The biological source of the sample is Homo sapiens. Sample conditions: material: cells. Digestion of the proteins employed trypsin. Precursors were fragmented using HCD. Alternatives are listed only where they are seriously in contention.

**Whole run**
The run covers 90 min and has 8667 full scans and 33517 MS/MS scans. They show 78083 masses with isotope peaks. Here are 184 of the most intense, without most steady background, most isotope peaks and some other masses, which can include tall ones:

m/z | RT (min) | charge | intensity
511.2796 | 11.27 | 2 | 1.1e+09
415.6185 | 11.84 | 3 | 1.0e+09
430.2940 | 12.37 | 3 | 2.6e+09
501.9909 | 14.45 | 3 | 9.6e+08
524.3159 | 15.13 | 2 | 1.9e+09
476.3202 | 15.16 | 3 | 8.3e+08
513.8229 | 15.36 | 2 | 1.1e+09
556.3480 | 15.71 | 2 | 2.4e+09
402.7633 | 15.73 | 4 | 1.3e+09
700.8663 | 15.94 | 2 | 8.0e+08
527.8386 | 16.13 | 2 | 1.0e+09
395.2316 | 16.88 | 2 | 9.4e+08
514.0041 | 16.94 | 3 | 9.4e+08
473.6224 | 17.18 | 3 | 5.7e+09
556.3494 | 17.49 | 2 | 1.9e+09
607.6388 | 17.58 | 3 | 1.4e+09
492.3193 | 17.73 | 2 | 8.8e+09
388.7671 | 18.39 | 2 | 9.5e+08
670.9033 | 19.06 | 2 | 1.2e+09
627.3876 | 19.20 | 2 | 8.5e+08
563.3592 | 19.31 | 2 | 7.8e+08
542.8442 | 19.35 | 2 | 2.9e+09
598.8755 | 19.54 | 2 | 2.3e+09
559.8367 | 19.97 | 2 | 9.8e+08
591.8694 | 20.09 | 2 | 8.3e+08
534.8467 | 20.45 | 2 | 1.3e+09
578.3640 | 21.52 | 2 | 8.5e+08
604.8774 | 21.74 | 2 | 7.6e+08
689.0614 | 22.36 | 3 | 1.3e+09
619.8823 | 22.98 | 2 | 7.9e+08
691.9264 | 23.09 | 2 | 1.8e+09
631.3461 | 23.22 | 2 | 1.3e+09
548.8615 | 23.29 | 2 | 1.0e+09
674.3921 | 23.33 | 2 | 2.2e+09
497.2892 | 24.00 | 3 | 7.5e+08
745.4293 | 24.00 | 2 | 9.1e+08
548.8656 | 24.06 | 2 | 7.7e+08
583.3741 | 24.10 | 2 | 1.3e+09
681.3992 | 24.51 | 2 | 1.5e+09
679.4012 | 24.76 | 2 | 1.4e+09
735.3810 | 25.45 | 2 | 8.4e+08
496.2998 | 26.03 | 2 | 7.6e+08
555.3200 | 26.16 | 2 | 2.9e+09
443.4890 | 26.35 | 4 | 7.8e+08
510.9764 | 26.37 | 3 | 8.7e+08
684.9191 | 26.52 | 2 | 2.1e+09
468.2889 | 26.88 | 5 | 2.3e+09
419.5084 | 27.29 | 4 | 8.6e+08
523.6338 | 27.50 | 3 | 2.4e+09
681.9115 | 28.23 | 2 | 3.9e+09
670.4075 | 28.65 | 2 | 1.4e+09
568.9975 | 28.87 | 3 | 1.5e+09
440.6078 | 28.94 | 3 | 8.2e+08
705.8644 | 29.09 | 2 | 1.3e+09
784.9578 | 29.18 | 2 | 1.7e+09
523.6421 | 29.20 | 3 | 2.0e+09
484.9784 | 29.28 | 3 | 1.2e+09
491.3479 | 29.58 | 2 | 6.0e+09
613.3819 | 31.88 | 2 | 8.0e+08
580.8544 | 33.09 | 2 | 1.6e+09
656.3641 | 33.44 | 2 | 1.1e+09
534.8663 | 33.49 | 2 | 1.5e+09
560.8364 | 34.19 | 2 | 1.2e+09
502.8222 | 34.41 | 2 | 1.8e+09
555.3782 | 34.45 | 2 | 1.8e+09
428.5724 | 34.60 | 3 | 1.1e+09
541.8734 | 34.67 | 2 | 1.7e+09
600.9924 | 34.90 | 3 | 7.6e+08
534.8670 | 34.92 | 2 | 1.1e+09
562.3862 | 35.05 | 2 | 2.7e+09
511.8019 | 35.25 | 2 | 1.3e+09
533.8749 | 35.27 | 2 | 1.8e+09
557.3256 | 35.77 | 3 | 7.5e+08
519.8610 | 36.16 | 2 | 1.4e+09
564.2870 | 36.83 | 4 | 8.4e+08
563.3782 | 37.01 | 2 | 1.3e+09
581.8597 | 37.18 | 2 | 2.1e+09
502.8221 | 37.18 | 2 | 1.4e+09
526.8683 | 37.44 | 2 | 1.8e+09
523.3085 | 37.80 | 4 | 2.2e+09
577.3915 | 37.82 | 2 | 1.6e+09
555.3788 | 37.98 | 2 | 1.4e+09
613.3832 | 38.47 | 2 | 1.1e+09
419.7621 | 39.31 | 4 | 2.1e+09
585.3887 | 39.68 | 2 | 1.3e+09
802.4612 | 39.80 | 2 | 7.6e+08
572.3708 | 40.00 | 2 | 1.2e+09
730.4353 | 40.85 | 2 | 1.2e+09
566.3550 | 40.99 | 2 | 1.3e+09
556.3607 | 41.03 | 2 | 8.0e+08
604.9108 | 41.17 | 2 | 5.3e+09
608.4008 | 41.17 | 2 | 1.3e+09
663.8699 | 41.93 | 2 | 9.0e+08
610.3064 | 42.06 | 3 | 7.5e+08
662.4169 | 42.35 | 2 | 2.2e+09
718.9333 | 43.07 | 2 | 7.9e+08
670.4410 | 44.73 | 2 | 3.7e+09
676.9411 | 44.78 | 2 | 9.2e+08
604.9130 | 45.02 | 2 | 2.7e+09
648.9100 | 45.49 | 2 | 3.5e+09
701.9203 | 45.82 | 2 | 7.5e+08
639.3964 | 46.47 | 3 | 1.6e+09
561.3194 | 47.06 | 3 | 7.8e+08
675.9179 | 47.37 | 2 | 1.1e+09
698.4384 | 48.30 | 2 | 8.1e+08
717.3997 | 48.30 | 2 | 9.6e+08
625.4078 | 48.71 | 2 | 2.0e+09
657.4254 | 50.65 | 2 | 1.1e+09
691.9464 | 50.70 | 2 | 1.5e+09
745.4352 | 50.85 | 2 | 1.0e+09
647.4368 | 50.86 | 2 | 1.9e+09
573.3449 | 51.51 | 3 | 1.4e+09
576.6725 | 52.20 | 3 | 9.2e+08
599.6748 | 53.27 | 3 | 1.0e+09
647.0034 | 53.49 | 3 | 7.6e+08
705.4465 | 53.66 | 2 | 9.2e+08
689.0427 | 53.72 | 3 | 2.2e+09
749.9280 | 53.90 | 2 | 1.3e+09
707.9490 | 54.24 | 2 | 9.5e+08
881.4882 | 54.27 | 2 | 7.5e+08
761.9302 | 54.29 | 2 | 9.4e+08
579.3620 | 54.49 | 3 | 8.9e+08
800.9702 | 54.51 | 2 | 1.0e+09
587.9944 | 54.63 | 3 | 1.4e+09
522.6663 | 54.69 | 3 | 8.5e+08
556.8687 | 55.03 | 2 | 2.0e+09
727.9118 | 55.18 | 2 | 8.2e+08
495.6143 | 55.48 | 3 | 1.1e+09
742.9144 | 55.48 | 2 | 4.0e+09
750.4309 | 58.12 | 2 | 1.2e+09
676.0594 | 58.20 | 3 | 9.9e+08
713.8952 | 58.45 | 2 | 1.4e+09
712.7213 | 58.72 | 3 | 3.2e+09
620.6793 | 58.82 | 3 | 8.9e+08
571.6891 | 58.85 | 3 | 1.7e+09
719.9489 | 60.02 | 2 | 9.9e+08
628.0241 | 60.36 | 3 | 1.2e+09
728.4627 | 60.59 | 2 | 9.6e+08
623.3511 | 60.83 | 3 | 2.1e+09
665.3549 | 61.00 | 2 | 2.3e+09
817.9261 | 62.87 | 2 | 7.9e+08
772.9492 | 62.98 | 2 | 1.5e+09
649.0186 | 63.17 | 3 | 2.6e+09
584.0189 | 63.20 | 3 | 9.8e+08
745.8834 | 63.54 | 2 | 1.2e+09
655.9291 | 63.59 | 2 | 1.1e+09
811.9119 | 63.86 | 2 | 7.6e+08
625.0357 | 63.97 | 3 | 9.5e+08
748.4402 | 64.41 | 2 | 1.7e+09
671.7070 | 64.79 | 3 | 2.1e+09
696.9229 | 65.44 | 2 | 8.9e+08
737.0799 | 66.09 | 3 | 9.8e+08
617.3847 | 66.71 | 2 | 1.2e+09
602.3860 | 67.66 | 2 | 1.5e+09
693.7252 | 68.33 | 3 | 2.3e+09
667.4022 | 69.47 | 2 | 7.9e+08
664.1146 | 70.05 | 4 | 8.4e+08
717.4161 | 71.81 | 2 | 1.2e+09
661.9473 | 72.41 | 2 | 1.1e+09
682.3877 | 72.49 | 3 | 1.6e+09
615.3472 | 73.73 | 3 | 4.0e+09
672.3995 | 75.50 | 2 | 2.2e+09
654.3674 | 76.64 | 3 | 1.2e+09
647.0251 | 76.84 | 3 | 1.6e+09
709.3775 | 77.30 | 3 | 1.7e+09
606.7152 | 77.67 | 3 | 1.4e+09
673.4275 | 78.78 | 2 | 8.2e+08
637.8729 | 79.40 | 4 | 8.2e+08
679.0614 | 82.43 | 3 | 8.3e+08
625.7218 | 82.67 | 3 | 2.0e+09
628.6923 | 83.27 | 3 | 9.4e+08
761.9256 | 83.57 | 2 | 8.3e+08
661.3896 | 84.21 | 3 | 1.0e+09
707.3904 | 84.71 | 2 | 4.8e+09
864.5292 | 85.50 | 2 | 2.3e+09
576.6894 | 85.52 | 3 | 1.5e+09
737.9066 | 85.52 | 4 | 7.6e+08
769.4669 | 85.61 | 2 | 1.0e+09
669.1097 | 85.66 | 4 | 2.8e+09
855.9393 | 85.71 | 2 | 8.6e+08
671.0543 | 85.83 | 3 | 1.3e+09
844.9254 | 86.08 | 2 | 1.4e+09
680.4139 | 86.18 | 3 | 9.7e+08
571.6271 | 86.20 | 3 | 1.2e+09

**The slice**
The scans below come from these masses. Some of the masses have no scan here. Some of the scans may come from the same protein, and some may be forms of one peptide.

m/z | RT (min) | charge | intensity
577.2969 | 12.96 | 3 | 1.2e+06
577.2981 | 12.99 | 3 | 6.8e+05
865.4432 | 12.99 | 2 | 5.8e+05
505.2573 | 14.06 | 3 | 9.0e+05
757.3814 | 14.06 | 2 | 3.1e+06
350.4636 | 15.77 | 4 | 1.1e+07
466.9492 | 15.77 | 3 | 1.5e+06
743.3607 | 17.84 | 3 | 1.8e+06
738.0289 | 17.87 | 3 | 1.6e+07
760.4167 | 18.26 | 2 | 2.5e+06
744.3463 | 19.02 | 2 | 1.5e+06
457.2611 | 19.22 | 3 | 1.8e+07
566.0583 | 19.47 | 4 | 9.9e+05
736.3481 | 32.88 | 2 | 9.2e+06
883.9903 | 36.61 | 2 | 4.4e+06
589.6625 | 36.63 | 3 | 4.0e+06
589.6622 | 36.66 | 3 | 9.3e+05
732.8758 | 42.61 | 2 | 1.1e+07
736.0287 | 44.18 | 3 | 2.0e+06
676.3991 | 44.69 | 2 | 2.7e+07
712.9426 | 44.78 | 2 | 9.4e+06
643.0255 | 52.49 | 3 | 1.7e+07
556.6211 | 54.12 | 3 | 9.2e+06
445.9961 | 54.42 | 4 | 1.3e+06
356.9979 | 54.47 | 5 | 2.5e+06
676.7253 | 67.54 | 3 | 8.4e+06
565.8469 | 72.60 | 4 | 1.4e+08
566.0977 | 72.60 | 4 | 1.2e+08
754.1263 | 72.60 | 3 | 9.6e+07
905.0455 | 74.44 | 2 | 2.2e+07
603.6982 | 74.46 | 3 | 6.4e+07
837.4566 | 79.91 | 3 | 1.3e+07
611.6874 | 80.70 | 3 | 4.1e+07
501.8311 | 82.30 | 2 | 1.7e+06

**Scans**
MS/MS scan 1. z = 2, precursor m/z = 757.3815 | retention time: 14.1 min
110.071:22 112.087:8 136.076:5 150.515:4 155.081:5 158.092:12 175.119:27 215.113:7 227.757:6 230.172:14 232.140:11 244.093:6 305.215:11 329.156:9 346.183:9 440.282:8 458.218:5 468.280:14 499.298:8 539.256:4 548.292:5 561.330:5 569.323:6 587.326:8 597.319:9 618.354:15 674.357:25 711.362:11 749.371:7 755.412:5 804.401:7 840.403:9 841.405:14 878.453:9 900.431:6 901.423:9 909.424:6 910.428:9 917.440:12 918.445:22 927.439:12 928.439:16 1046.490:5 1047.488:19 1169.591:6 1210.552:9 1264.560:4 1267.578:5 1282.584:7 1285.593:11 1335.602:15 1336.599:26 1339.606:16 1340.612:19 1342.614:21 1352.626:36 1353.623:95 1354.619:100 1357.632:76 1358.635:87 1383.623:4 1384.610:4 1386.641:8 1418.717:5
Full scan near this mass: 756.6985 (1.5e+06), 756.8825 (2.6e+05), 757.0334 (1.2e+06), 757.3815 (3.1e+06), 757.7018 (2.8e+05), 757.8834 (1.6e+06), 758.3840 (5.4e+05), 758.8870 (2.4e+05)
Explained peaks: {"112.09": "immonium R-NH3", "136.08": "immonium Y", "158.09": "y1-NH3", "175.12": "y1", "215.11": "y2-NH3", "232.14": "y2", "305.22": "tag ion", "329.16": "y3-NH3", "346.18": "y3", "440.28": "a1", "468.28": "b1", "569.32": "a2", "587.33": "y5", "597.32": "b2", "674.36": "y6", "711.36": "b3", "840.40": "b4", "909.42": "b5-H2O", "917.44": "y8", "927.44": "b5", "1046.49": "y9"}
Hits: {"[TMTpro]-YENESLQNGR": "99%"}
Source protein: Proliferation marker protein Ki-67 (MKI67, P46013)

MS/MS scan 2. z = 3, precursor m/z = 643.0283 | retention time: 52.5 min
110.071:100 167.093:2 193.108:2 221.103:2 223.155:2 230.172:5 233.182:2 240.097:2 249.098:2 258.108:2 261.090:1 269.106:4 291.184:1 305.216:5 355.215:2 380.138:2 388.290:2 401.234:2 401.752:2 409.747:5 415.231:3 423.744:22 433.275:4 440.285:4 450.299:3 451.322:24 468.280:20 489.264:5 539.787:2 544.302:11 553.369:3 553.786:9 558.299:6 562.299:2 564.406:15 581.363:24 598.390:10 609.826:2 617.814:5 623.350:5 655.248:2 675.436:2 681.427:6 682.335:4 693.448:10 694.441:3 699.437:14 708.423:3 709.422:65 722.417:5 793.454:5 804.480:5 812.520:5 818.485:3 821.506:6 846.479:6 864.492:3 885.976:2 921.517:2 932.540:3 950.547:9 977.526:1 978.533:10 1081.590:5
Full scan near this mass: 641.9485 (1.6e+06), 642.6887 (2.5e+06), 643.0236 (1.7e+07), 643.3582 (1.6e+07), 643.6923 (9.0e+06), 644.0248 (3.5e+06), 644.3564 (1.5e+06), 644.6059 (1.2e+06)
Explained peaks: {"110.07": "immonium H", "240.10": "int. EQ-H2O", "258.11": "int. EQ", "261.09": "int. ME", "269.11": "int. HM", "305.22": "tag ion", "415.23": "b4-NH3++", "423.74": "b4++", "440.29": "a1", "451.32": "y1", "468.28": "b1", "489.26": "b5++", "553.37": "a2", "553.79": "b6++", "564.41": "y2", "581.36": "b2", "609.83": "y7++", "617.81": "b7++", "675.44": "y3-H2O", "681.43": "a3", "682.34": "b8++", "693.45": "y3", "709.42": "b3", "804.48": "y4-NH3", "818.49": "a4", "821.51": "y4", "846.48": "b4", "932.54": "y5-H2O", "950.55": "y5", "977.53": "b5", "1081.59": "y6"}
Hits: {"[TMTpro]-YIQHMEQELK[TMTpro]": "99%"}
Source protein: E3 ubiquitin-protein ligase RNF25 (RNF25, Q96BH1)

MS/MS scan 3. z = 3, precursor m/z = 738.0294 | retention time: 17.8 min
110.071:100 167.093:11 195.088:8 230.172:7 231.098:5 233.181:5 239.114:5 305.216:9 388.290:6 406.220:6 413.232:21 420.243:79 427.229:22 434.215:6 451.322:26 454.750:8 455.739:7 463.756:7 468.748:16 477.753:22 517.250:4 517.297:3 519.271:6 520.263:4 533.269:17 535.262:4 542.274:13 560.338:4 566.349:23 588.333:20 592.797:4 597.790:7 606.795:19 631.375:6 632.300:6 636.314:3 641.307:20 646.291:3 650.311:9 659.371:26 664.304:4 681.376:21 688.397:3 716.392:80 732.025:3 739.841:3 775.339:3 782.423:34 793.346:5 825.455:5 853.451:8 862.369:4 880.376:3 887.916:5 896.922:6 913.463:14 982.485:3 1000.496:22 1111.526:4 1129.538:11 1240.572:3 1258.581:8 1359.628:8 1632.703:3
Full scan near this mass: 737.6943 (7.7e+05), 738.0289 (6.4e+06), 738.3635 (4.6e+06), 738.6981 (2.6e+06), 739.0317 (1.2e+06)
Explained peaks: {"110.07": "immonium H", "167.09": "int. GH-CO", "195.09": "int. GH", "231.10": "int. TE", "239.11": "int. HT", "305.22": "tag ion", "420.24": "b1", "427.23": "b6++", "434.22": "int. PAAGH", "451.32": "y1", "468.75": "b7-H2O++", "477.75": "b7++", "517.30": "b2", "533.27": "b8-H2O++", "535.26": "int. PAAGHT", "542.27": "b8++", "560.34": "a3", "566.35": "y2", "588.33": "b3", "597.79": "b9-H2O++", "606.80": "b9++", "631.38": "a4", "641.31": "b10-H2O++", "650.31": "b10++", "659.37": "b4", "681.38": "y3", "688.40": "a5", "716.39": "b5", "732.03": "prec-H2O+++", "739.84": "y10-H2O++", "782.42": "y4", "825.46": "a6", "853.45": "b6", "887.92": "y14-H2O++", "896.92": "y14++", "913.46": "y5", "982.49": "y6-H2O", "1000.50": "y6", "1111.53": "y7-H2O", "1129.54": "y7", "1240.57": "y8-H2O", "1258.58": "y8", "1359.63": "y9"}
Hits: {"[TMTpro]-DPAAGHTEESMTDDK[TMTpro]": "99%"}
Source protein: Proliferation marker protein Ki-67 (MKI67, P46013)

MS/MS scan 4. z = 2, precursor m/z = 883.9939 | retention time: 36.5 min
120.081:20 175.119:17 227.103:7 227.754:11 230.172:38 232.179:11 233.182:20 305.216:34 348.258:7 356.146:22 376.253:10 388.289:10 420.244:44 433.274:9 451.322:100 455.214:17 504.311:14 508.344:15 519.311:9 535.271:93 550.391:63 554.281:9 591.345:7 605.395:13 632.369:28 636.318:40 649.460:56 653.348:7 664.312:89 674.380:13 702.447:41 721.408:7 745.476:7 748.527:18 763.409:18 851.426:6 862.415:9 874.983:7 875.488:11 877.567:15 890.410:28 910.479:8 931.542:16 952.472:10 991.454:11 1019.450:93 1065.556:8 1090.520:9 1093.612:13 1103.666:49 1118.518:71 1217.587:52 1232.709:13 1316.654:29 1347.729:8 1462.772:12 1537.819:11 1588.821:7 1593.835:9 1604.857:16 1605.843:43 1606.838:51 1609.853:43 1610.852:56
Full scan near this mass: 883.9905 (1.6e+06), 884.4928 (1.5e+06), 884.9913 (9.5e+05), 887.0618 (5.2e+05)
Explained peaks: {"227.10": "int. EP", "305.22": "tag ion", "356.15": "int. EPE", "420.24": "b1", "451.32": "y1", "455.21": "int. PEEV", "535.27": "b2", "550.39": "y2", "554.28": "int. PEEVV", "636.32": "a3", "649.46": "y3", "653.35": "int. PEEVVV", "664.31": "b3", "674.38": "y9++", "748.53": "y4", "862.42": "a5", "874.98": "prec-H2O++", "875.49": "prec-H2O++ 13C", "877.57": "y5", "890.41": "b5", "991.45": "a6", "1019.45": "b6", "1090.52": "a7", "1103.67": "y7", "1118.52": "b7", "1217.59": "b8", "1232.71": "y8", "1316.65": "b9", "1347.73": "y9"}
Hits: {"[TMTpro]-DDEPEEVVVK[TMTpro]": "90%"}
Source protein: DNA excision repair protein ERCC-6-like (ERCC6L, Q2NKX8)
Apparently also in the isolation window: [TMTpro]-AQSMETLPPGK[TMTpro], charge 2, m/z 884.01; its peaks: b2 504.31, y2 508.34, b3 591.35, y3 605.40, y4 702.45, b5 851.43, b6 952.47, b7 1065.56

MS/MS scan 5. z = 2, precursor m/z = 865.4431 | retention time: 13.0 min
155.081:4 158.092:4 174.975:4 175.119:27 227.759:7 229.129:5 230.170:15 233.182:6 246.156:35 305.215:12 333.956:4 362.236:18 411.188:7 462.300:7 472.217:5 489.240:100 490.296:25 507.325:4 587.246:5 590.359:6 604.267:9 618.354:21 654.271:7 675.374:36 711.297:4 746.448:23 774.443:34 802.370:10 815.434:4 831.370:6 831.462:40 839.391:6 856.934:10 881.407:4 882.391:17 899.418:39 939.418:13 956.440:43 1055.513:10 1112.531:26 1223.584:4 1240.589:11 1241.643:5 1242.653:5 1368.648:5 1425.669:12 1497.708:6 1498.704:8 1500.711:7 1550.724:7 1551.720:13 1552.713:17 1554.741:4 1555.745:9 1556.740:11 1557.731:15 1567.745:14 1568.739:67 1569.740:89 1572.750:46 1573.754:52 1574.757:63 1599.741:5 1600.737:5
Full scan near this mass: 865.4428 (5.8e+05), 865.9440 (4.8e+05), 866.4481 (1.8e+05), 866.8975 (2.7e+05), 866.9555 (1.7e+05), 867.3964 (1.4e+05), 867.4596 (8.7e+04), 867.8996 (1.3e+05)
Explained peaks: {"155.08": "int. GP", "158.09": "y1-NH3", "175.12": "y1", "229.13": "y2-NH3", "246.16": "y2", "305.22": "tag ion", "362.24": "b1", "411.19": "int. PPTD", "462.30": "a2", "472.22": "y4-NH3", "489.24": "y4", "490.30": "b2", "587.25": "y5-NH3", "590.36": "a3", "604.27": "y5", "618.35": "b3", "654.27": "int. PPTDNE", "675.37": "b4", "746.45": "a5", "774.44": "b5", "802.37": "y7", "831.46": "b6", "856.93": "prec-NH3++", "881.41": "y8-H2O", "882.39": "y8-NH3", "899.42": "y8", "939.42": "y9-NH3", "956.44": "y9", "1055.51": "y10", "1112.53": "y11", "1240.59": "y12", "1241.64": "b10", "1242.65": "b10 13C", "1368.65": "y13"}
Hits: {"[TMTpro]-GQQGVGPPTDNEAR": "99%"}
Source protein: FYVE and coiled-coil domain-containing protein 1 (FYCO1, Q9BQS8)

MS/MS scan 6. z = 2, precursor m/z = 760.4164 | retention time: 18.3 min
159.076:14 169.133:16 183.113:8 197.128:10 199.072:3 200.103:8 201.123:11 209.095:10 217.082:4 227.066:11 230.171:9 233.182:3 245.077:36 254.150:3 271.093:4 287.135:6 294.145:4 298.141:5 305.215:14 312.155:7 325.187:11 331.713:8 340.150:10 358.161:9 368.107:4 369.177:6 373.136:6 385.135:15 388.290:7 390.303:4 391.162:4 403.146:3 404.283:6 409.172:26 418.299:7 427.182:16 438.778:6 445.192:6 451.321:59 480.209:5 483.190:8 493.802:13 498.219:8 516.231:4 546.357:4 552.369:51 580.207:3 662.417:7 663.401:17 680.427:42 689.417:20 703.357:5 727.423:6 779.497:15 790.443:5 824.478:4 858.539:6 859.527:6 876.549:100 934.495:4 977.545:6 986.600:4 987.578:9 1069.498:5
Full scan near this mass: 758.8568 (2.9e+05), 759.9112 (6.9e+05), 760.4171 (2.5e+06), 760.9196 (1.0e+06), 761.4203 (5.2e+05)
Explained peaks: {"159.08": "int. SA", "169.13": "int. PV-CO", "183.11": "int. LS-H2O", "197.13": "int. PV", "200.10": "int. AQ", "201.12": "int. LS", "217.08": "a2", "227.07": "b2-H2O", "245.08": "b2", "287.14": "int. SAQ", "305.22": "tag ion", "325.19": "int. QPV", "340.15": "b3-H2O", "358.16": "b3", "427.18": "b4-H2O", "438.78": "y5++", "445.19": "b4", "451.32": "y1", "493.80": "y6-H2O++", "498.22": "b5-H2O", "516.23": "b5", "552.37": "y2", "662.42": "y3-H2O", "663.40": "y3-NH3", "680.43": "y3", "779.50": "y4", "858.54": "y5-H2O", "859.53": "y5-NH3", "876.55": "y5", "986.60": "y6-H2O", "987.58": "y6-NH3"}
Hits: {"EDLSAQPVQTK[TMTpro]": "99%"}
Source protein: Tight junction protein 1 (TJP1, Q07157)

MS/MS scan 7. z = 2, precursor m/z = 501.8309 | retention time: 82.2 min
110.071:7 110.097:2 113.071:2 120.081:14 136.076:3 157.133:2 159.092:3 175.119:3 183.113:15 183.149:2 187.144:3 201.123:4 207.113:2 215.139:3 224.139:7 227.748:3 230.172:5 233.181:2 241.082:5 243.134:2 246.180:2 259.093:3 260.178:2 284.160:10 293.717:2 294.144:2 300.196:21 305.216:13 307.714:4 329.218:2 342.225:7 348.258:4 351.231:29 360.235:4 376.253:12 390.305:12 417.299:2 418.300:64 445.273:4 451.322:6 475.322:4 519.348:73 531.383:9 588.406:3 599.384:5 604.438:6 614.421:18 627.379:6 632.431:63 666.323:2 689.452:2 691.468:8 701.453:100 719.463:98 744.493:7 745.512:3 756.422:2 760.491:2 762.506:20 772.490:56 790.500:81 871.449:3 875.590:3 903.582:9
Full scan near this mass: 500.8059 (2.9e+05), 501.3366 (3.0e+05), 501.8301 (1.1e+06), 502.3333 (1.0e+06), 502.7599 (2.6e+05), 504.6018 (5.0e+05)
Explained peaks: no assignments
Hits: no peptide assigned

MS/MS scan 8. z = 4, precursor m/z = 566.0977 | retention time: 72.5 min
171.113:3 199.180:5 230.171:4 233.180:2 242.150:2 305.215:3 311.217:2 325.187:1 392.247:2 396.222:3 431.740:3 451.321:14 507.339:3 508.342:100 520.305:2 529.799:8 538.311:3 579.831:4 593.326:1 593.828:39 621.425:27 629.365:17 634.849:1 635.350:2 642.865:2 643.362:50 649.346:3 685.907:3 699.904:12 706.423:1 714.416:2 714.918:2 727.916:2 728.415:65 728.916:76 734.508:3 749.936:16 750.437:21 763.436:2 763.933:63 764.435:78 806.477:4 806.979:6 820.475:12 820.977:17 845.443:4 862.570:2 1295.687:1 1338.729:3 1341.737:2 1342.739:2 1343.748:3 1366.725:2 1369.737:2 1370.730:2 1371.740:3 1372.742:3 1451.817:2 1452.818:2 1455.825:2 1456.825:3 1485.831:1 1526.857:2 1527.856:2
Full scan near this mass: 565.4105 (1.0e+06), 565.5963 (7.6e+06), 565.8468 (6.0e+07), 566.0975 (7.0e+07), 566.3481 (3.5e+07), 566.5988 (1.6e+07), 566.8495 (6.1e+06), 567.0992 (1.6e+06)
Explained peaks: {"171.11": "int. IG", "242.15": "int. IGA", "305.22": "tag ion", "311.22": "y3++", "325.19": "int. PVQ", "392.25": "b1", "431.74": "b5++", "451.32": "y1", "508.34": "y2", "520.31": "b2", "529.80": "b7++", "593.83": "b8++", "621.43": "y3", "634.85": "b9-NH3++", "635.35": "b9-NH3++ 13C", "643.36": "b9++", "649.35": "b3", "699.90": "b10++", "728.42": "b11++", "728.92": "b11++ 13C", "734.51": "y4", "763.93": "b12++", "764.44": "b12++ 13C", "820.48": "b13++", "820.98": "b13++ 13C", "845.44": "b5-NH3", "862.57": "y6", "1455.83": "b11", "1456.83": "b11 13C", "1526.86": "b12", "1527.86": "b12 13C"}
Hits: {"[TMTpro]-SQEGRPVQVIGALIGK[TMTpro] with an M+1 precursor": "99%"}
Source protein: COP9 signalosome complex subunit 6 (COPS6, Q7L5N1)

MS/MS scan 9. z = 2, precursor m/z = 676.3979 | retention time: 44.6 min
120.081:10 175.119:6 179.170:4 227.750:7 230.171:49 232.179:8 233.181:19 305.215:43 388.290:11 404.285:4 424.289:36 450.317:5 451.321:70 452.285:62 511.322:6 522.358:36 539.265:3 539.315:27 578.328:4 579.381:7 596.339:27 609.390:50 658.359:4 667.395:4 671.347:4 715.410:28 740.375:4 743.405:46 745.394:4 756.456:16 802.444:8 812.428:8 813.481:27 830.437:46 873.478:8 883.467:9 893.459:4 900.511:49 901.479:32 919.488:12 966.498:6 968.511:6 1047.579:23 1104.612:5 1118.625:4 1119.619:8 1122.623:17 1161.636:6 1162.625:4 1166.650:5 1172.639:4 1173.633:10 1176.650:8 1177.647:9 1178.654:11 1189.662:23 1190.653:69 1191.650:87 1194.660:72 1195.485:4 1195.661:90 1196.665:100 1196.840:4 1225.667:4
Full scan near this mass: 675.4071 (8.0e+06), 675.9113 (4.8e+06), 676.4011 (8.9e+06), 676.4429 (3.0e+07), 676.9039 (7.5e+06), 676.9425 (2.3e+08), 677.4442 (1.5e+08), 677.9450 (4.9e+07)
Explained peaks: {"120.08": "immonium F", "305.22": "tag ion", "424.29": "a1", "451.32": "y1", "452.29": "b1", "511.32": "a2", "522.36": "y2", "539.32": "b2", "578.33": "b3-H2O", "596.34": "b3", "609.39": "y3", "667.40": "prec-H2O++", "715.41": "a4", "743.41": "b4", "756.46": "y4", "802.44": "a5", "812.43": "b5-H2O", "813.48": "y5", "830.44": "b5", "873.48": "a6", "883.47": "b6-H2O", "900.51": "y6", "901.48": "b6"}
Hits: {"[TMTpro]-FSGFSAK[TMTpro]": "99%"}
Source protein: DNA ligase 3 (LIG3, P49916)

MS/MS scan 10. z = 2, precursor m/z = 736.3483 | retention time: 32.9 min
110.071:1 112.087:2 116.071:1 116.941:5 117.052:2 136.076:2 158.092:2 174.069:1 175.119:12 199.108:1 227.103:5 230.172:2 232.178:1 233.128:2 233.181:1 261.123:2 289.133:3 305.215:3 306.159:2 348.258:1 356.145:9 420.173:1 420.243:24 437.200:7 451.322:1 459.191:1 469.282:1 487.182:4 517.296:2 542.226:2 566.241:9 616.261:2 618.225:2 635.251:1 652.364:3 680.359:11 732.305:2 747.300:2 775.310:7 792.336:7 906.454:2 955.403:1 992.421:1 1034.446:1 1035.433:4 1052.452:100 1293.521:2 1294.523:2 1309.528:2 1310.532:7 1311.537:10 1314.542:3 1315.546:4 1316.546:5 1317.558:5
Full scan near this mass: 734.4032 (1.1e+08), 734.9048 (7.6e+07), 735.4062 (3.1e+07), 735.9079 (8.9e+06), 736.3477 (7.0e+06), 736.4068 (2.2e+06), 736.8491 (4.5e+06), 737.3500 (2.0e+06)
Explained peaks: {"112.09": "immonium R-NH3", "136.08": "immonium Y", "158.09": "y1-NH3", "175.12": "y1", "199.11": "int. PE-CO", "227.10": "int. PE", "233.13": "int. PY-CO", "261.12": "int. PY", "289.13": "y2-NH3", "305.22": "tag ion", "306.16": "y2", "356.15": "int. PEE", "420.17": "y3-NH3", "420.24": "b1", "437.20": "y3", "487.18": "int. PEEM", "517.30": "b2", "566.24": "y4", "616.26": "int. PYPEE", "618.23": "int. PEEMM", "652.36": "a3", "680.36": "b3", "747.30": "int. PYPEEM", "775.31": "y6-NH3", "792.34": "y6", "906.45": "b5", "955.40": "y7", "1034.45": "y8-H2O", "1035.43": "y8-NH3", "1052.45": "y8"}
Hits: {"[TMTpro]-DPYPEEMMR": "99%"}
Source protein: Tight junction protein 1 (TJP1, Q07157)

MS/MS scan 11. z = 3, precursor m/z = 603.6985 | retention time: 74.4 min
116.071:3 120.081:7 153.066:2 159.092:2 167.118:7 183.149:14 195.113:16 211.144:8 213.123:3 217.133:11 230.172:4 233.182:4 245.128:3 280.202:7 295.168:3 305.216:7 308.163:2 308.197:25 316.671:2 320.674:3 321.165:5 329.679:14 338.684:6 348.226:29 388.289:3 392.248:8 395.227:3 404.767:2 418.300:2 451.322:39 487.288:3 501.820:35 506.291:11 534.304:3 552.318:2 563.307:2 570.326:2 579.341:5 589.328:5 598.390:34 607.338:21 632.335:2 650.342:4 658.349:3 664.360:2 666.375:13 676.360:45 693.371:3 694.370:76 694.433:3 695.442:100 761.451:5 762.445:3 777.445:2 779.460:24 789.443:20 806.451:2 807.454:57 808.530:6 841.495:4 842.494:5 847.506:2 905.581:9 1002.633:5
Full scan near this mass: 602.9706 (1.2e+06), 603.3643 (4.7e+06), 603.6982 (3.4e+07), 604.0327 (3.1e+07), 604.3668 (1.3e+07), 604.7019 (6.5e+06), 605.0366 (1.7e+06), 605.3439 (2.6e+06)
Explained peaks: {"120.08": "immonium F", "167.12": "int. PP-CO", "183.15": "int. LP-CO", "195.11": "int. PP", "211.14": "int. LP", "217.13": "int. PF-CO", "245.13": "int. PF", "305.22": "tag ion", "308.20": "int. LPP", "348.23": "y3++", "392.25": "b1", "395.23": "int. SLPP", "404.77": "y4++", "451.32": "y1", "501.82": "y6++", "506.29": "b2", "552.32": "int. PPLPF", "579.34": "a3", "589.33": "b3-H2O", "598.39": "y2", "607.34": "b3", "666.38": "a4", "676.36": "b4-H2O", "694.37": "b4", "695.44": "y3", "779.46": "a5", "789.44": "b5-H2O", "807.45": "b5", "808.53": "y4", "905.58": "y5", "1002.63": "y6"}
Hits: {"[TMTpro]-SNTSLPPLPFK[TMTpro]": "99%"}
Source protein: Proliferation marker protein Ki-67 (MKI67, P46013)

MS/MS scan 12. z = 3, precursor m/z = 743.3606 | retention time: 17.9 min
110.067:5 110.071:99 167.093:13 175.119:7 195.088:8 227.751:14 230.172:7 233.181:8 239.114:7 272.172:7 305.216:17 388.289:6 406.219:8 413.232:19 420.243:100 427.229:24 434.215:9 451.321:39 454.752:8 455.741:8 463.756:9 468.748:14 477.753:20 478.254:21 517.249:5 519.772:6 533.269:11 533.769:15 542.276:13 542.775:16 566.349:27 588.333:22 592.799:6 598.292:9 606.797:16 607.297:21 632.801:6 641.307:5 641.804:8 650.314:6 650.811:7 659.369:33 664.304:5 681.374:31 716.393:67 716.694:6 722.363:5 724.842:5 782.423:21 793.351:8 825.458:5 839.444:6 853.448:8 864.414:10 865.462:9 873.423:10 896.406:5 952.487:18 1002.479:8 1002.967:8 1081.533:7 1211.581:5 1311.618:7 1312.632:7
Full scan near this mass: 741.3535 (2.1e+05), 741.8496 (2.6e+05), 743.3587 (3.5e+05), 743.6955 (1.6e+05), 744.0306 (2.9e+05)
Compared with scan 3, this peptide measures about 15.99 Da heavier. Shared peaks include that scan's b7++, b8++, b9++, b10++, y1, y2, y3 and y4.
Explained peaks: {"110.07": "immonium H", "167.09": "int. GH-CO", "195.09": "int. GH", "239.11": "int. HT", "305.22": "tag ion", "420.24": "b1", "427.23": "b6++", "434.22": "int. PAAGH", "451.32": "y1", "468.75": "b7-H2O++", "477.75": "b7++", "478.25": "b7++ 13C", "533.27": "b8-H2O++", "533.77": "b8-H2O++ 13C", "542.28": "b8++", "542.78": "b8++ 13C", "566.35": "y2", "588.33": "b3", "606.80": "b9++", "607.30": "b9++ 13C", "641.31": "b10-H2O++", "641.80": "b10-H2O++ 13C", "650.31": "b10++", "650.81": "b10++ 13C", "659.37": "b4", "681.37": "y3", "716.39": "b5", "782.42": "y4", "825.46": "a6", "853.45": "b6", "865.46": "y5-CH4SO", "896.41": "y14-NH3++", "952.49": "y6-CH4SO", "1081.53": "y7-CH4SO"}
Hits: {"[TMTpro]-DPAAGHTEESM[Oxidation]TDDK[TMTpro]": "99%"}
Source protein: Proliferation marker protein Ki-67 (MKI67, P46013)

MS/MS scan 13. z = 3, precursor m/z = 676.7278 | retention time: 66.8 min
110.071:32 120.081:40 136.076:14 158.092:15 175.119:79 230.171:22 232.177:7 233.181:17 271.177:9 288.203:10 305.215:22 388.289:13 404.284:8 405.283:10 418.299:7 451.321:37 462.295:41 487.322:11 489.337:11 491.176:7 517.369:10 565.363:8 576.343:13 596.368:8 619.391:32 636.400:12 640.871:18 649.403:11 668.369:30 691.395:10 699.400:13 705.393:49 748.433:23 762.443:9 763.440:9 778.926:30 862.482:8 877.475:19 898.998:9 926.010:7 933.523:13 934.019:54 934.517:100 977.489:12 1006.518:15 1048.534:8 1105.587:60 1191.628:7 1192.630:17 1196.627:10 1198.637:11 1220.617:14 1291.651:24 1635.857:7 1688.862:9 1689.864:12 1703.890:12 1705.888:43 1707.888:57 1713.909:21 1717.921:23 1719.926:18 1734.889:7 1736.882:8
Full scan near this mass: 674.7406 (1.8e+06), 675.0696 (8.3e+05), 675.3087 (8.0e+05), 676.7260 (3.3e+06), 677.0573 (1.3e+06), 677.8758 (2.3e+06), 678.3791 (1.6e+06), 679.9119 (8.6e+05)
Explained peaks: {"120.08": "immonium F", "158.09": "y1-NH3", "175.12": "y1", "271.18": "y2-NH3", "288.20": "y2", "305.22": "tag ion", "462.30": "b3++", "576.34": "b5++", "619.39": "y5", "640.87": "b6++", "705.39": "b7++", "748.43": "y6", "778.93": "b8++", "862.48": "b10-NH3++", "877.48": "y7", "1006.52": "y8", "1105.59": "y9", "1220.62": "y10", "1291.65": "y11"}
Hits: {"[TMTpro]-K[TMTpro]ADVEEEFLALR": "99%"}
Source protein: Proliferation marker protein Ki-67 (MKI67, P46013)

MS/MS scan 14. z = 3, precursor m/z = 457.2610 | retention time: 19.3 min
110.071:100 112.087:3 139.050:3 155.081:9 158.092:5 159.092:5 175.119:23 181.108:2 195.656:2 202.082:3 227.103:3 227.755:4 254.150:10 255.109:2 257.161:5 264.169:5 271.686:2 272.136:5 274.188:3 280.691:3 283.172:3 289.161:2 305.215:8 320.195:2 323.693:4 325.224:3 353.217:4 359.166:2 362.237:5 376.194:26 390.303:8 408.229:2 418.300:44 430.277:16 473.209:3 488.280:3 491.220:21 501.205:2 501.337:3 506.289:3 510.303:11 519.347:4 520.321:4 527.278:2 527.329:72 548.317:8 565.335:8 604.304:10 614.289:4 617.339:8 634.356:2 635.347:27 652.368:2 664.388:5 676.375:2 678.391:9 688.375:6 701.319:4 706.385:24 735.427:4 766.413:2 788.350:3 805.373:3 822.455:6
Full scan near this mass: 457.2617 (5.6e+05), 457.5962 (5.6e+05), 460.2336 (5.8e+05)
Explained peaks: {"110.07": "immonium H", "112.09": "immonium R-NH3", "155.08": "int. PG", "158.09": "y1-NH3", "159.09": "immonium W", "175.12": "y1", "254.15": "int. PGV", "257.16": "y2-NH3", "264.17": "y5++", "274.19": "y2", "305.22": "tag ion", "353.22": "int. PGVV", "362.24": "b1", "430.28": "y4", "510.30": "y5-NH3", "520.32": "a2", "527.33": "y5", "548.32": "b2", "617.34": "b3-H2O", "635.35": "b3", "664.39": "y6", "678.39": "a4", "688.38": "b4-H2O", "706.39": "b4", "735.43": "y7", "822.46": "y8"}
Hits: {"[TMTpro]-GWSAHPGVVR": "99%"}
Source protein: Aldehyde dehydrogenase family 16 member A1 (ALDH16A1, Q8IZ83)

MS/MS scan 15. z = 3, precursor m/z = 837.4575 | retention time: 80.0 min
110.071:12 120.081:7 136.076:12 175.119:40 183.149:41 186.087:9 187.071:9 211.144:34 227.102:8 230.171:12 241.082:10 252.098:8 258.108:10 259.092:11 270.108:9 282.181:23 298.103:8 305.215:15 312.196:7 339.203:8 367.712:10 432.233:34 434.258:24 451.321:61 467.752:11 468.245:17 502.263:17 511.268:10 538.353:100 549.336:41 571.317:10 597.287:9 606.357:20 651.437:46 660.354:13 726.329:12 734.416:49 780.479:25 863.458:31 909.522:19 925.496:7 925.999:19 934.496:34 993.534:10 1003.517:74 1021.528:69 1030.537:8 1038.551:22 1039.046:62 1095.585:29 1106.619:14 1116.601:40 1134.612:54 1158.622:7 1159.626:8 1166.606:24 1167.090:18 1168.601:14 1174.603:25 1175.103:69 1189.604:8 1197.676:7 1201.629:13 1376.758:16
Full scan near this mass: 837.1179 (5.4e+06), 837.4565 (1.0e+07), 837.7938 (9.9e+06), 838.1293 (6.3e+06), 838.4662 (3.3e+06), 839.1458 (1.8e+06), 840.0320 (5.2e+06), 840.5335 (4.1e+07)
Explained peaks: {"120.08": "immonium F", "183.15": "int. LP-CO", "186.09": "int. GQ", "187.07": "int. GE", "211.14": "int. LP", "241.08": "int. EE-H2O", "258.11": "int. QE", "259.09": "int. EE", "282.18": "int. PLA", "305.22": "tag ion", "339.20": "int. PLAG", "451.32": "y1", "468.25": "int. PLAGE", "511.27": "y6-NH3++", "538.35": "y2", "549.34": "b2", "597.29": "int. PLAGEE", "606.36": "b3", "651.44": "y3", "734.42": "b4", "780.48": "y4", "863.46": "b5", "909.52": "y5", "934.50": "b6", "993.53": "a7", "1003.52": "b7-H2O", "1021.53": "b7", "1095.59": "y7", "1106.62": "a8", "1116.60": "b8-H2O", "1134.61": "b8", "1376.76": "y10"}
Hits: {"[TMTpro]-PFGQEASLPLAGEEELSK[TMTpro]": "99%"}
Source protein: Isoform 2 of Zinc finger matrin-type protein 3 (ZMAT3, Q9HA38-2) (or a close relative)

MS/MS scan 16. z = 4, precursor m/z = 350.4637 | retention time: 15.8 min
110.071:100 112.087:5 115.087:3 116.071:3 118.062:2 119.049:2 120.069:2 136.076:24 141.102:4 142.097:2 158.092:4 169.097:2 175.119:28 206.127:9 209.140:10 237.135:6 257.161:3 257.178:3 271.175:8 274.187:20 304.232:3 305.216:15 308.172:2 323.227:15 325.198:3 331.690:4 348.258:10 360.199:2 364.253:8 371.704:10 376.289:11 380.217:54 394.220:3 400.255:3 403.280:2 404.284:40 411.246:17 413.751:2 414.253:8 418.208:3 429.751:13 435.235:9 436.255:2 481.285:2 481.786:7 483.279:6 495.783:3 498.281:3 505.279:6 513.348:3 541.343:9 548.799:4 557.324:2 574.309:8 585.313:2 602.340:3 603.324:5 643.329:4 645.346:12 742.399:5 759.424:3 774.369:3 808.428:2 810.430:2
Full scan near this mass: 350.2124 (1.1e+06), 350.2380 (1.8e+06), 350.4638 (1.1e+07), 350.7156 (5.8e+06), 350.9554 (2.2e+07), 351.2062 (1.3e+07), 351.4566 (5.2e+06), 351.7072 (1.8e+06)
Explained peaks: {"110.07": "immonium H", "112.09": "immonium R-NH3", "136.08": "immonium Y", "141.10": "int. PA-CO", "158.09": "y1-NH3", "169.10": "int. PA", "175.12": "y1", "209.14": "int. HV-CO", "237.14": "int. HV", "271.18": "b2++", "305.22": "tag ion", "325.20": "int. PAR", "331.69": "y5++", "371.70": "y6-NH3++", "376.29": "a1", "380.22": "y6++", "404.28": "b1", "418.21": "y3-NH3", "429.75": "y7++", "435.24": "y3", "498.28": "y8++", "513.35": "a2", "541.34": "b2", "574.31": "y4-NH3", "585.31": "int. PARPY", "645.35": "y5-NH3", "742.40": "y6-NH3", "759.42": "y6"}
Hits: {"[TMTpro]-VHVPARPYR": "99%"}
Source protein: Proliferation marker protein Ki-67 (MKI67, P46013)

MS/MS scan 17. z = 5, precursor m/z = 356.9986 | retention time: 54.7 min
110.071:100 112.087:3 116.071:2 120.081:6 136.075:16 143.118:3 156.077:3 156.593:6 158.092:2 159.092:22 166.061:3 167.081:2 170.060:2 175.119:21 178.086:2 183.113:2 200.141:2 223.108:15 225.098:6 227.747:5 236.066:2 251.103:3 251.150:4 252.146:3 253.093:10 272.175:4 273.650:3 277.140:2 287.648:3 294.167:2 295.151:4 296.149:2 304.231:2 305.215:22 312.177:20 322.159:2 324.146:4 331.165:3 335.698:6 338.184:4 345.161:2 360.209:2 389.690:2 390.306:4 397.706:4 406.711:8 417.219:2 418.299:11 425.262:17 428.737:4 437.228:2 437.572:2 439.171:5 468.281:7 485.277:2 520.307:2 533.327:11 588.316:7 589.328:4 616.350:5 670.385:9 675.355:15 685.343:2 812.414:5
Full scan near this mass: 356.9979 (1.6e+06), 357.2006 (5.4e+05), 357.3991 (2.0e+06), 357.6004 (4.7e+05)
Explained peaks: {"110.07": "immonium H", "112.09": "immonium R-NH3", "136.08": "immonium Y", "156.59": "y2++", "158.09": "y1-NH3", "159.09": "immonium W", "175.12": "y1", "223.11": "int. SY-CO", "225.10": "int. HS", "251.10": "int. SY", "251.15": "int. IH", "253.09": "int. DH", "294.17": "y2-H2O", "295.15": "y2-NH3", "296.15": "int. HW-CO", "305.22": "tag ion", "312.18": "y2", "324.15": "int. HW", "335.70": "b3++", "338.18": "y5++", "390.31": "a1", "397.71": "y6-H2O++", "406.71": "y6++", "418.30": "b1", "425.26": "y3", "428.74": "b4++", "437.23": "int. HWI", "439.17": "int. DHW", "485.28": "b5++", "533.33": "b2", "588.32": "y4", "670.39": "b3", "675.36": "y5", "812.41": "y6"}
Hits: {"[TMTpro]-LDHWIHSYLHR": "99%"}
Source protein: 1-phosphatidylinositol 4,5-bisphosphate phosphodiesterase delta-3 (PLCD3, Q8N3E9)

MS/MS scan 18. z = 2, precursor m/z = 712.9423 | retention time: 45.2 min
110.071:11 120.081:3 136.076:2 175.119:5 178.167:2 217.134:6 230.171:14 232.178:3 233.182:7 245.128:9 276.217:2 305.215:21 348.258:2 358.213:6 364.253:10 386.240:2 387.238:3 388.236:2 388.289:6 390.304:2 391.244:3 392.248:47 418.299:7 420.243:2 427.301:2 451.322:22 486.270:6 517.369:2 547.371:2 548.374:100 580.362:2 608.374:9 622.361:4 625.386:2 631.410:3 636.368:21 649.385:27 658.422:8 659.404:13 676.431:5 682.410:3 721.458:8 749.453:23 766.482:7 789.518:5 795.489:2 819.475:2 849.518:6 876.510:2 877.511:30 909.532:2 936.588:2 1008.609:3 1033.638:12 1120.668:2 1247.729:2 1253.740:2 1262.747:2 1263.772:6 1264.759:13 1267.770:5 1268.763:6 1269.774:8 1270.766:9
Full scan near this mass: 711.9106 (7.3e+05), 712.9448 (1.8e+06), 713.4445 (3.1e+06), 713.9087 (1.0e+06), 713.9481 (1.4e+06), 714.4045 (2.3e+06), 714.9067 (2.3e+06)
Explained peaks: {"120.08": "immonium F", "217.13": "int. PF-CO", "245.13": "int. PF", "305.22": "tag ion", "358.21": "int. PFL", "364.25": "a1", "392.25": "b1", "451.32": "y1", "486.27": "int. PFLQ", "548.37": "y2", "608.37": "a3", "636.37": "b3", "658.42": "y3-H2O", "659.40": "y3-NH3", "676.43": "y3", "721.46": "a4", "749.45": "b4", "789.52": "y4", "849.52": "a5", "877.51": "b5", "936.59": "y5", "1033.64": "y6"}
Hits: {"[TMTpro]-SPFLQPK[TMTpro]": "99%"}
Source protein: FYVE and coiled-coil domain-containing protein 1 (FYCO1, Q9BQS8)

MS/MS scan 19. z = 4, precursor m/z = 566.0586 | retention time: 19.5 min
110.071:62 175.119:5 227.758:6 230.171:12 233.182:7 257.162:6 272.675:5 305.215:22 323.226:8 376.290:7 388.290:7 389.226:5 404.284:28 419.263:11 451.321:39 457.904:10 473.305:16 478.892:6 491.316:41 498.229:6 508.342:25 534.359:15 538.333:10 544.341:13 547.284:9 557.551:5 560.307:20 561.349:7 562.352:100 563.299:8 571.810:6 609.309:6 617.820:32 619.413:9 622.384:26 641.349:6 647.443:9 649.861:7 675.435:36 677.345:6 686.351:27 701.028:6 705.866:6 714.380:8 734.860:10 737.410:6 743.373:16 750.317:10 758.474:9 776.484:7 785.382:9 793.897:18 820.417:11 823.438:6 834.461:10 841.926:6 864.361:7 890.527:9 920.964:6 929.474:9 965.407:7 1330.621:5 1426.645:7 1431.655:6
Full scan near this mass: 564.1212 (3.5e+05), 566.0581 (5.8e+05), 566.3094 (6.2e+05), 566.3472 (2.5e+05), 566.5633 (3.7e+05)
Explained peaks: {"110.07": "immonium H", "305.22": "tag ion", "376.29": "a1", "404.28": "b1", "451.32": "y1", "457.90": "y9+++", "473.31": "b2-H2O", "491.32": "b2", "498.23": "int. DREP", "508.34": "y2", "534.36": "a3", "544.34": "b3-H2O", "547.28": "b12+++", "560.31": "y7++", "562.35": "b3", "563.30": "b8-NH3++", "571.81": "b8++", "609.31": "y8-NH3++", "617.82": "y8++", "622.38": "y3", "641.35": "b9-NH3++", "647.44": "a4", "649.86": "b9++", "675.44": "b4", "677.35": "y9-H2O++", "686.35": "y9++", "705.87": "b10-NH3++", "714.38": "b10++", "734.86": "y10-NH3++", "737.41": "y4", "743.37": "y10++", "758.47": "b5-H2O", "776.48": "b5", "785.38": "y11-NH3++", "793.90": "y11++", "820.42": "b12++", "834.46": "y5", "841.93": "y12-NH3++", "890.53": "b6", "920.96": "y14-NH3++", "929.47": "y14++"}
Hits: {"[TMTpro]-VSALTNHDREPDNGK[TMTpro]": "99%"}
Source protein: Fibrosin-1-like protein (FBRSL1, Q9HCM7)

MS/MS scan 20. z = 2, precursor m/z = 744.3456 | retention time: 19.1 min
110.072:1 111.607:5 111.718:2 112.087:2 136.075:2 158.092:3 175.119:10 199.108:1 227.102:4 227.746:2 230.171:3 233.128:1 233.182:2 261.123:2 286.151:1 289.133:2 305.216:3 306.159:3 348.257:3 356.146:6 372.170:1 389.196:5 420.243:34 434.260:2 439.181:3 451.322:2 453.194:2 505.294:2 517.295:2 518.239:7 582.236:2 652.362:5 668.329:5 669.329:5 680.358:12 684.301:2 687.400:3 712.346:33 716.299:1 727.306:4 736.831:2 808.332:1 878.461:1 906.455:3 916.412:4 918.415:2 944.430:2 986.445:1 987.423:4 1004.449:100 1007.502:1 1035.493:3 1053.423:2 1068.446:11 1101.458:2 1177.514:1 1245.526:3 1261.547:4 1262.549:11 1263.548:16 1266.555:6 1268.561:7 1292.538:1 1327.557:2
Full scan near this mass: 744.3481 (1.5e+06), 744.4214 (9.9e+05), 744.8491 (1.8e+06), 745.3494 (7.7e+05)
Relative to scan 10, the neutral mass is about 15.99 Da heavier. The peaks in common include scan 10's b1, b2, b3, b5, y1 and y2. Moved by the same mass: scan 10's y3 to 453.19, y4 to 582.24, y6 to 808.33, y8 to 1068.45.
Explained peaks: {"112.09": "immonium R-NH3", "136.08": "immonium Y", "158.09": "y1-NH3", "175.12": "y1", "289.13": "y2-NH3", "305.22": "tag ion", "306.16": "y2", "356.15": "y5++", "389.20": "y3-CH4SO", "420.24": "b1", "453.19": "y3", "517.30": "b2", "518.24": "y4-CH4SO", "582.24": "y4", "652.36": "a3", "680.36": "b3", "712.35": "prec-CH4SO++", "808.33": "y6", "878.46": "a5", "906.46": "b5", "1004.45": "y8-CH4SO", "1007.50": "a6", "1035.49": "b6", "1068.45": "y8"}
Hits: {"[TMTpro]-DPYPEEM[Oxidation]MR": "98%"}
Source protein: Tight junction protein 1 (TJP1, Q07157)

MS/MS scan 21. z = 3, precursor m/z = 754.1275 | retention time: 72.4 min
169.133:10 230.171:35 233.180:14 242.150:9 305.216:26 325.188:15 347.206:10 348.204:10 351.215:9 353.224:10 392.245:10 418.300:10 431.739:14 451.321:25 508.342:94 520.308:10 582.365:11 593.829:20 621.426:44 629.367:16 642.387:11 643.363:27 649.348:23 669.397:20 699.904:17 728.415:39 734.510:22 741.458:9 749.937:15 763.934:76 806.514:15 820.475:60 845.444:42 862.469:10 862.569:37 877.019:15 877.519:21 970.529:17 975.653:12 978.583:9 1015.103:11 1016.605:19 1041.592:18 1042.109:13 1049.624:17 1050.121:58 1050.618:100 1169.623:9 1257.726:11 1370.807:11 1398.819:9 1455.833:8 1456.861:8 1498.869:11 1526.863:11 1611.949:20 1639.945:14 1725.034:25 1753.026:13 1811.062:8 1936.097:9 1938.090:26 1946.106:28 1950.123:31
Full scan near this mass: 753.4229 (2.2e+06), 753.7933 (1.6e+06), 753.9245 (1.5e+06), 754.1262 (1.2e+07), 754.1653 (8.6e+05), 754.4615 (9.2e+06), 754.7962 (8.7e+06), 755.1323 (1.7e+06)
Explained peaks: {"242.15": "int. IGA", "305.22": "tag ion", "325.19": "int. PVQ", "392.25": "b1", "431.74": "b5++", "451.32": "y1", "508.34": "y2", "520.31": "b2", "593.83": "b8++", "621.43": "y3", "643.36": "b9++", "649.35": "b3", "699.90": "b10++", "728.42": "b11++", "734.51": "y4", "763.93": "b12++", "806.51": "y13++", "820.48": "b13++", "845.44": "b5-NH3", "862.47": "b5", "862.57": "y6", "877.02": "b14++", "877.52": "b14++ 13C", "975.65": "y7", "1169.62": "b8-NH3", "1455.83": "b11", "1498.87": "a12", "1526.86": "b12", "1611.95": "a13", "1639.95": "b13", "1725.03": "a14", "1753.03": "b14"}
Hits: {"[TMTpro]-SQEGRPVQVIGALIGK[TMTpro]": "99%"}
Source protein: COP9 signalosome complex subunit 6 (COPS6, Q7L5N1)

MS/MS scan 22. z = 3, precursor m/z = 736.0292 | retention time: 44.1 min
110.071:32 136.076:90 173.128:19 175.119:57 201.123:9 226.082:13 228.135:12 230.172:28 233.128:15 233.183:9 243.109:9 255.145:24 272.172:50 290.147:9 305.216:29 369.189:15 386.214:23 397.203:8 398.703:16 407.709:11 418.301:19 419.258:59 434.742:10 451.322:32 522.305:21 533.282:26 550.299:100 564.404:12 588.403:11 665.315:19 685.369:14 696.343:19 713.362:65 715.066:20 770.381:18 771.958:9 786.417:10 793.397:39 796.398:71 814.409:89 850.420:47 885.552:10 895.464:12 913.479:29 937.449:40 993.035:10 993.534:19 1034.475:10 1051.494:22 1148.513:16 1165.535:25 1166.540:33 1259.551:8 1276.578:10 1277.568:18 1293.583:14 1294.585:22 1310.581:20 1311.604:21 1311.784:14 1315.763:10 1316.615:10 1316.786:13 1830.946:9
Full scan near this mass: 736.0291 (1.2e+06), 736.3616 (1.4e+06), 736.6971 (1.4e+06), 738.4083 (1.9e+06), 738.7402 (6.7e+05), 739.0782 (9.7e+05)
Explained peaks: {"136.08": "immonium Y", "173.13": "int. TV-CO", "175.12": "y1", "201.12": "int. TV", "228.14": "int. VQ", "243.11": "int. QN", "255.15": "y2-NH3", "272.17": "y2", "305.22": "tag ion", "369.19": "y3-NH3", "386.21": "y3", "397.20": "y6++", "419.26": "b1", "522.31": "a2", "533.28": "y4", "550.30": "b2", "685.37": "a3", "696.34": "y5", "713.36": "b3", "786.42": "a4", "793.40": "y6", "796.40": "b4-H2O", "814.41": "b4", "850.42": "y7", "895.46": "b5-H2O", "913.48": "b5", "937.45": "y8", "1034.48": "y9-NH3", "1051.49": "y9", "1148.51": "y10-NH3", "1165.54": "y10", "1166.54": "y10 13C", "1276.58": "y11-NH3"}
Hits: {"[TMTpro]-NMYTVQNNSGPYFNPR": "99%"}
Source protein: Isoform 2 of Zinc finger matrin-type protein 3 (ZMAT3, Q9HA38-2)

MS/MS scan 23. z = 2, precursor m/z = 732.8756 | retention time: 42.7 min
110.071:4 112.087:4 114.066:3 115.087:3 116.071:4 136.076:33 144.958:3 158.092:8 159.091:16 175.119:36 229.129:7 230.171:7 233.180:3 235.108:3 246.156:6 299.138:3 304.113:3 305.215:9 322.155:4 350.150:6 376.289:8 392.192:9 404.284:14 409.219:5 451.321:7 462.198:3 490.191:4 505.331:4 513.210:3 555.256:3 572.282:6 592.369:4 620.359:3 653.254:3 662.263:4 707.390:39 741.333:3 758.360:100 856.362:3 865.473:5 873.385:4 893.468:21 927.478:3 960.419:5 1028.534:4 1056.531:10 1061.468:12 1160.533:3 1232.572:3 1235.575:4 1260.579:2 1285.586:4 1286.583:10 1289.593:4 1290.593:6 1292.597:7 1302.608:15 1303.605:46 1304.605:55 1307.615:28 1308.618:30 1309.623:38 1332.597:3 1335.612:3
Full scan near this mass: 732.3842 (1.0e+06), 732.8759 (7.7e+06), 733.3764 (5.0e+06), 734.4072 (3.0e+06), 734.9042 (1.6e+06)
Explained peaks: {"112.09": "immonium R-NH3", "136.08": "immonium Y", "158.09": "y1-NH3", "159.09": "immonium W", "175.12": "y1", "229.13": "y2-NH3", "235.11": "int. YA", "246.16": "y2", "304.11": "int. TSD", "305.22": "tag ion", "322.16": "int. WY-CO", "350.15": "int. WY", "376.29": "a1", "392.19": "y3-NH3", "404.28": "b1", "409.22": "y3", "490.19": "int. TSDW", "505.33": "b2", "513.21": "int. WYY", "555.26": "y4-NH3", "572.28": "y4", "707.39": "b4", "741.33": "y5-NH3", "758.36": "y5", "856.36": "y6-NH3", "865.47": "a5", "873.39": "y6", "893.47": "b5", "960.42": "y7", "1028.53": "a6", "1056.53": "b6", "1061.47": "y8"}
Hits: {"[TMTpro]-VTSDWYYAR": "99%"}
Source protein: FYVE and coiled-coil domain-containing protein 1 (FYCO1, Q9BQS8)

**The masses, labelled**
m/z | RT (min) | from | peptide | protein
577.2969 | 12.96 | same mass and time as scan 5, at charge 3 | [TMTpro]-GQQGVGPPTDNEAR | FYCO1
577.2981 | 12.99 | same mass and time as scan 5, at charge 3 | [TMTpro]-GQQGVGPPTDNEAR | FYCO1
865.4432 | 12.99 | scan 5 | [TMTpro]-GQQGVGPPTDNEAR | FYCO1
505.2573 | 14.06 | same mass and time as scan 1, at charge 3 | [TMTpro]-YENESLQNGR | MKI67
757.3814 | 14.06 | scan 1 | [TMTpro]-YENESLQNGR | MKI67
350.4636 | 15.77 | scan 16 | [TMTpro]-VHVPARPYR | MKI67
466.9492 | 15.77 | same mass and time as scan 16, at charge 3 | [TMTpro]-VHVPARPYR | MKI67
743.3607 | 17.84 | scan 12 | [TMTpro]-DPAAGHTEESM[Oxidation]TDDK[TMTpro] | MKI67
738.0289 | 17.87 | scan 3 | [TMTpro]-DPAAGHTEESMTDDK[TMTpro] | MKI67
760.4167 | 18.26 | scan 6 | EDLSAQPVQTK[TMTpro] | TJP1
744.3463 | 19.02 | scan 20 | [TMTpro]-DPYPEEM[Oxidation]MR | TJP1
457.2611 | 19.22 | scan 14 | [TMTpro]-GWSAHPGVVR | ALDH16A1
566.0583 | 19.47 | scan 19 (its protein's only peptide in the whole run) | [TMTpro]-VSALTNHDREPDNGK[TMTpro] | FBRSL1 (rests on one peptide)
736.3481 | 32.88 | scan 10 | [TMTpro]-DPYPEEMMR | TJP1
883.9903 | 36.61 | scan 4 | [TMTpro]-DDEPEEVVVK[TMTpro] | ERCC6L
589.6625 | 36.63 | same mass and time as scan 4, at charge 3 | [TMTpro]-DDEPEEVVVK[TMTpro] | ERCC6L
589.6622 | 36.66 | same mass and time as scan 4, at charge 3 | [TMTpro]-DDEPEEVVVK[TMTpro] | ERCC6L
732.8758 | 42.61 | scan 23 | [TMTpro]-VTSDWYYAR | FYCO1
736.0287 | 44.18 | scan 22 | [TMTpro]-NMYTVQNNSGPYFNPR | ZMAT3
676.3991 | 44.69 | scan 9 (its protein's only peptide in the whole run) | [TMTpro]-FSGFSAK[TMTpro] | LIG3 (rests on one peptide)
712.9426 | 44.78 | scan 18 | [TMTpro]-SPFLQPK[TMTpro] | FYCO1
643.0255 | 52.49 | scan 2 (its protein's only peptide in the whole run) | [TMTpro]-YIQHMEQELK[TMTpro] | RNF25 (rests on one peptide)
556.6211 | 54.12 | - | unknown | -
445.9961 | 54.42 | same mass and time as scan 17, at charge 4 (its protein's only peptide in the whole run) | [TMTpro]-LDHWIHSYLHR | PLCD3 (rests on one peptide)
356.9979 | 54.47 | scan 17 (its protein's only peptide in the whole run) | [TMTpro]-LDHWIHSYLHR | PLCD3 (rests on one peptide)
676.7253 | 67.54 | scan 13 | [TMTpro]-K[TMTpro]ADVEEEFLALR | MKI67
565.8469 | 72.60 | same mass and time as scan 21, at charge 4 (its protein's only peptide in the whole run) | [TMTpro]-SQEGRPVQVIGALIGK[TMTpro] | COPS6 (rests on one peptide)
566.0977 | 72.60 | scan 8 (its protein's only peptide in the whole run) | [TMTpro]-SQEGRPVQVIGALIGK[TMTpro] with an M+1 precursor | COPS6 (rests on one peptide)
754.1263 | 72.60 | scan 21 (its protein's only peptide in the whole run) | [TMTpro]-SQEGRPVQVIGALIGK[TMTpro] | COPS6 (rests on one peptide)
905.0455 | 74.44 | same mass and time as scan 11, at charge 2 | [TMTpro]-SNTSLPPLPFK[TMTpro] | MKI67
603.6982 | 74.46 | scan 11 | [TMTpro]-SNTSLPPLPFK[TMTpro] | MKI67
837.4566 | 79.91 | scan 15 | [TMTpro]-PFGQEASLPLAGEEELSK[TMTpro] | ZMAT3 (or a close relative)
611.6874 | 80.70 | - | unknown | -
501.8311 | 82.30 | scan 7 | unknown | -

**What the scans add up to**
- Scans 1, 3, 11, 12, 13 and 16: 5 peptides of Proliferation marker protein Ki-67 (MKI67, P46013). These scans cover residues 97-106, 727-735, 1153-1164, 2805-2819 and 2987-2997 of its 3256 residues.
- Scans 5, 18 and 23: 3 peptides of FYVE and coiled-coil domain-containing protein 1 (FYCO1, Q9BQS8). These scans cover residues 130-145 and 752-765 of its 1478 residues.
- Scans 6, 10 and 20: 2 peptides of Tight junction protein 1 (TJP1, Q07157). These scans cover residues 619-629 and 1006-1014 of its 1748 residues.
- Scans 15 and 22: 2 peptides of Isoform 2 of Zinc finger matrin-type protein 3 (ZMAT3, Q9HA38-2). These scans cover residues 38-55 and 211-226 of its 288 residues. 1 of the peptides could also come from a close relative.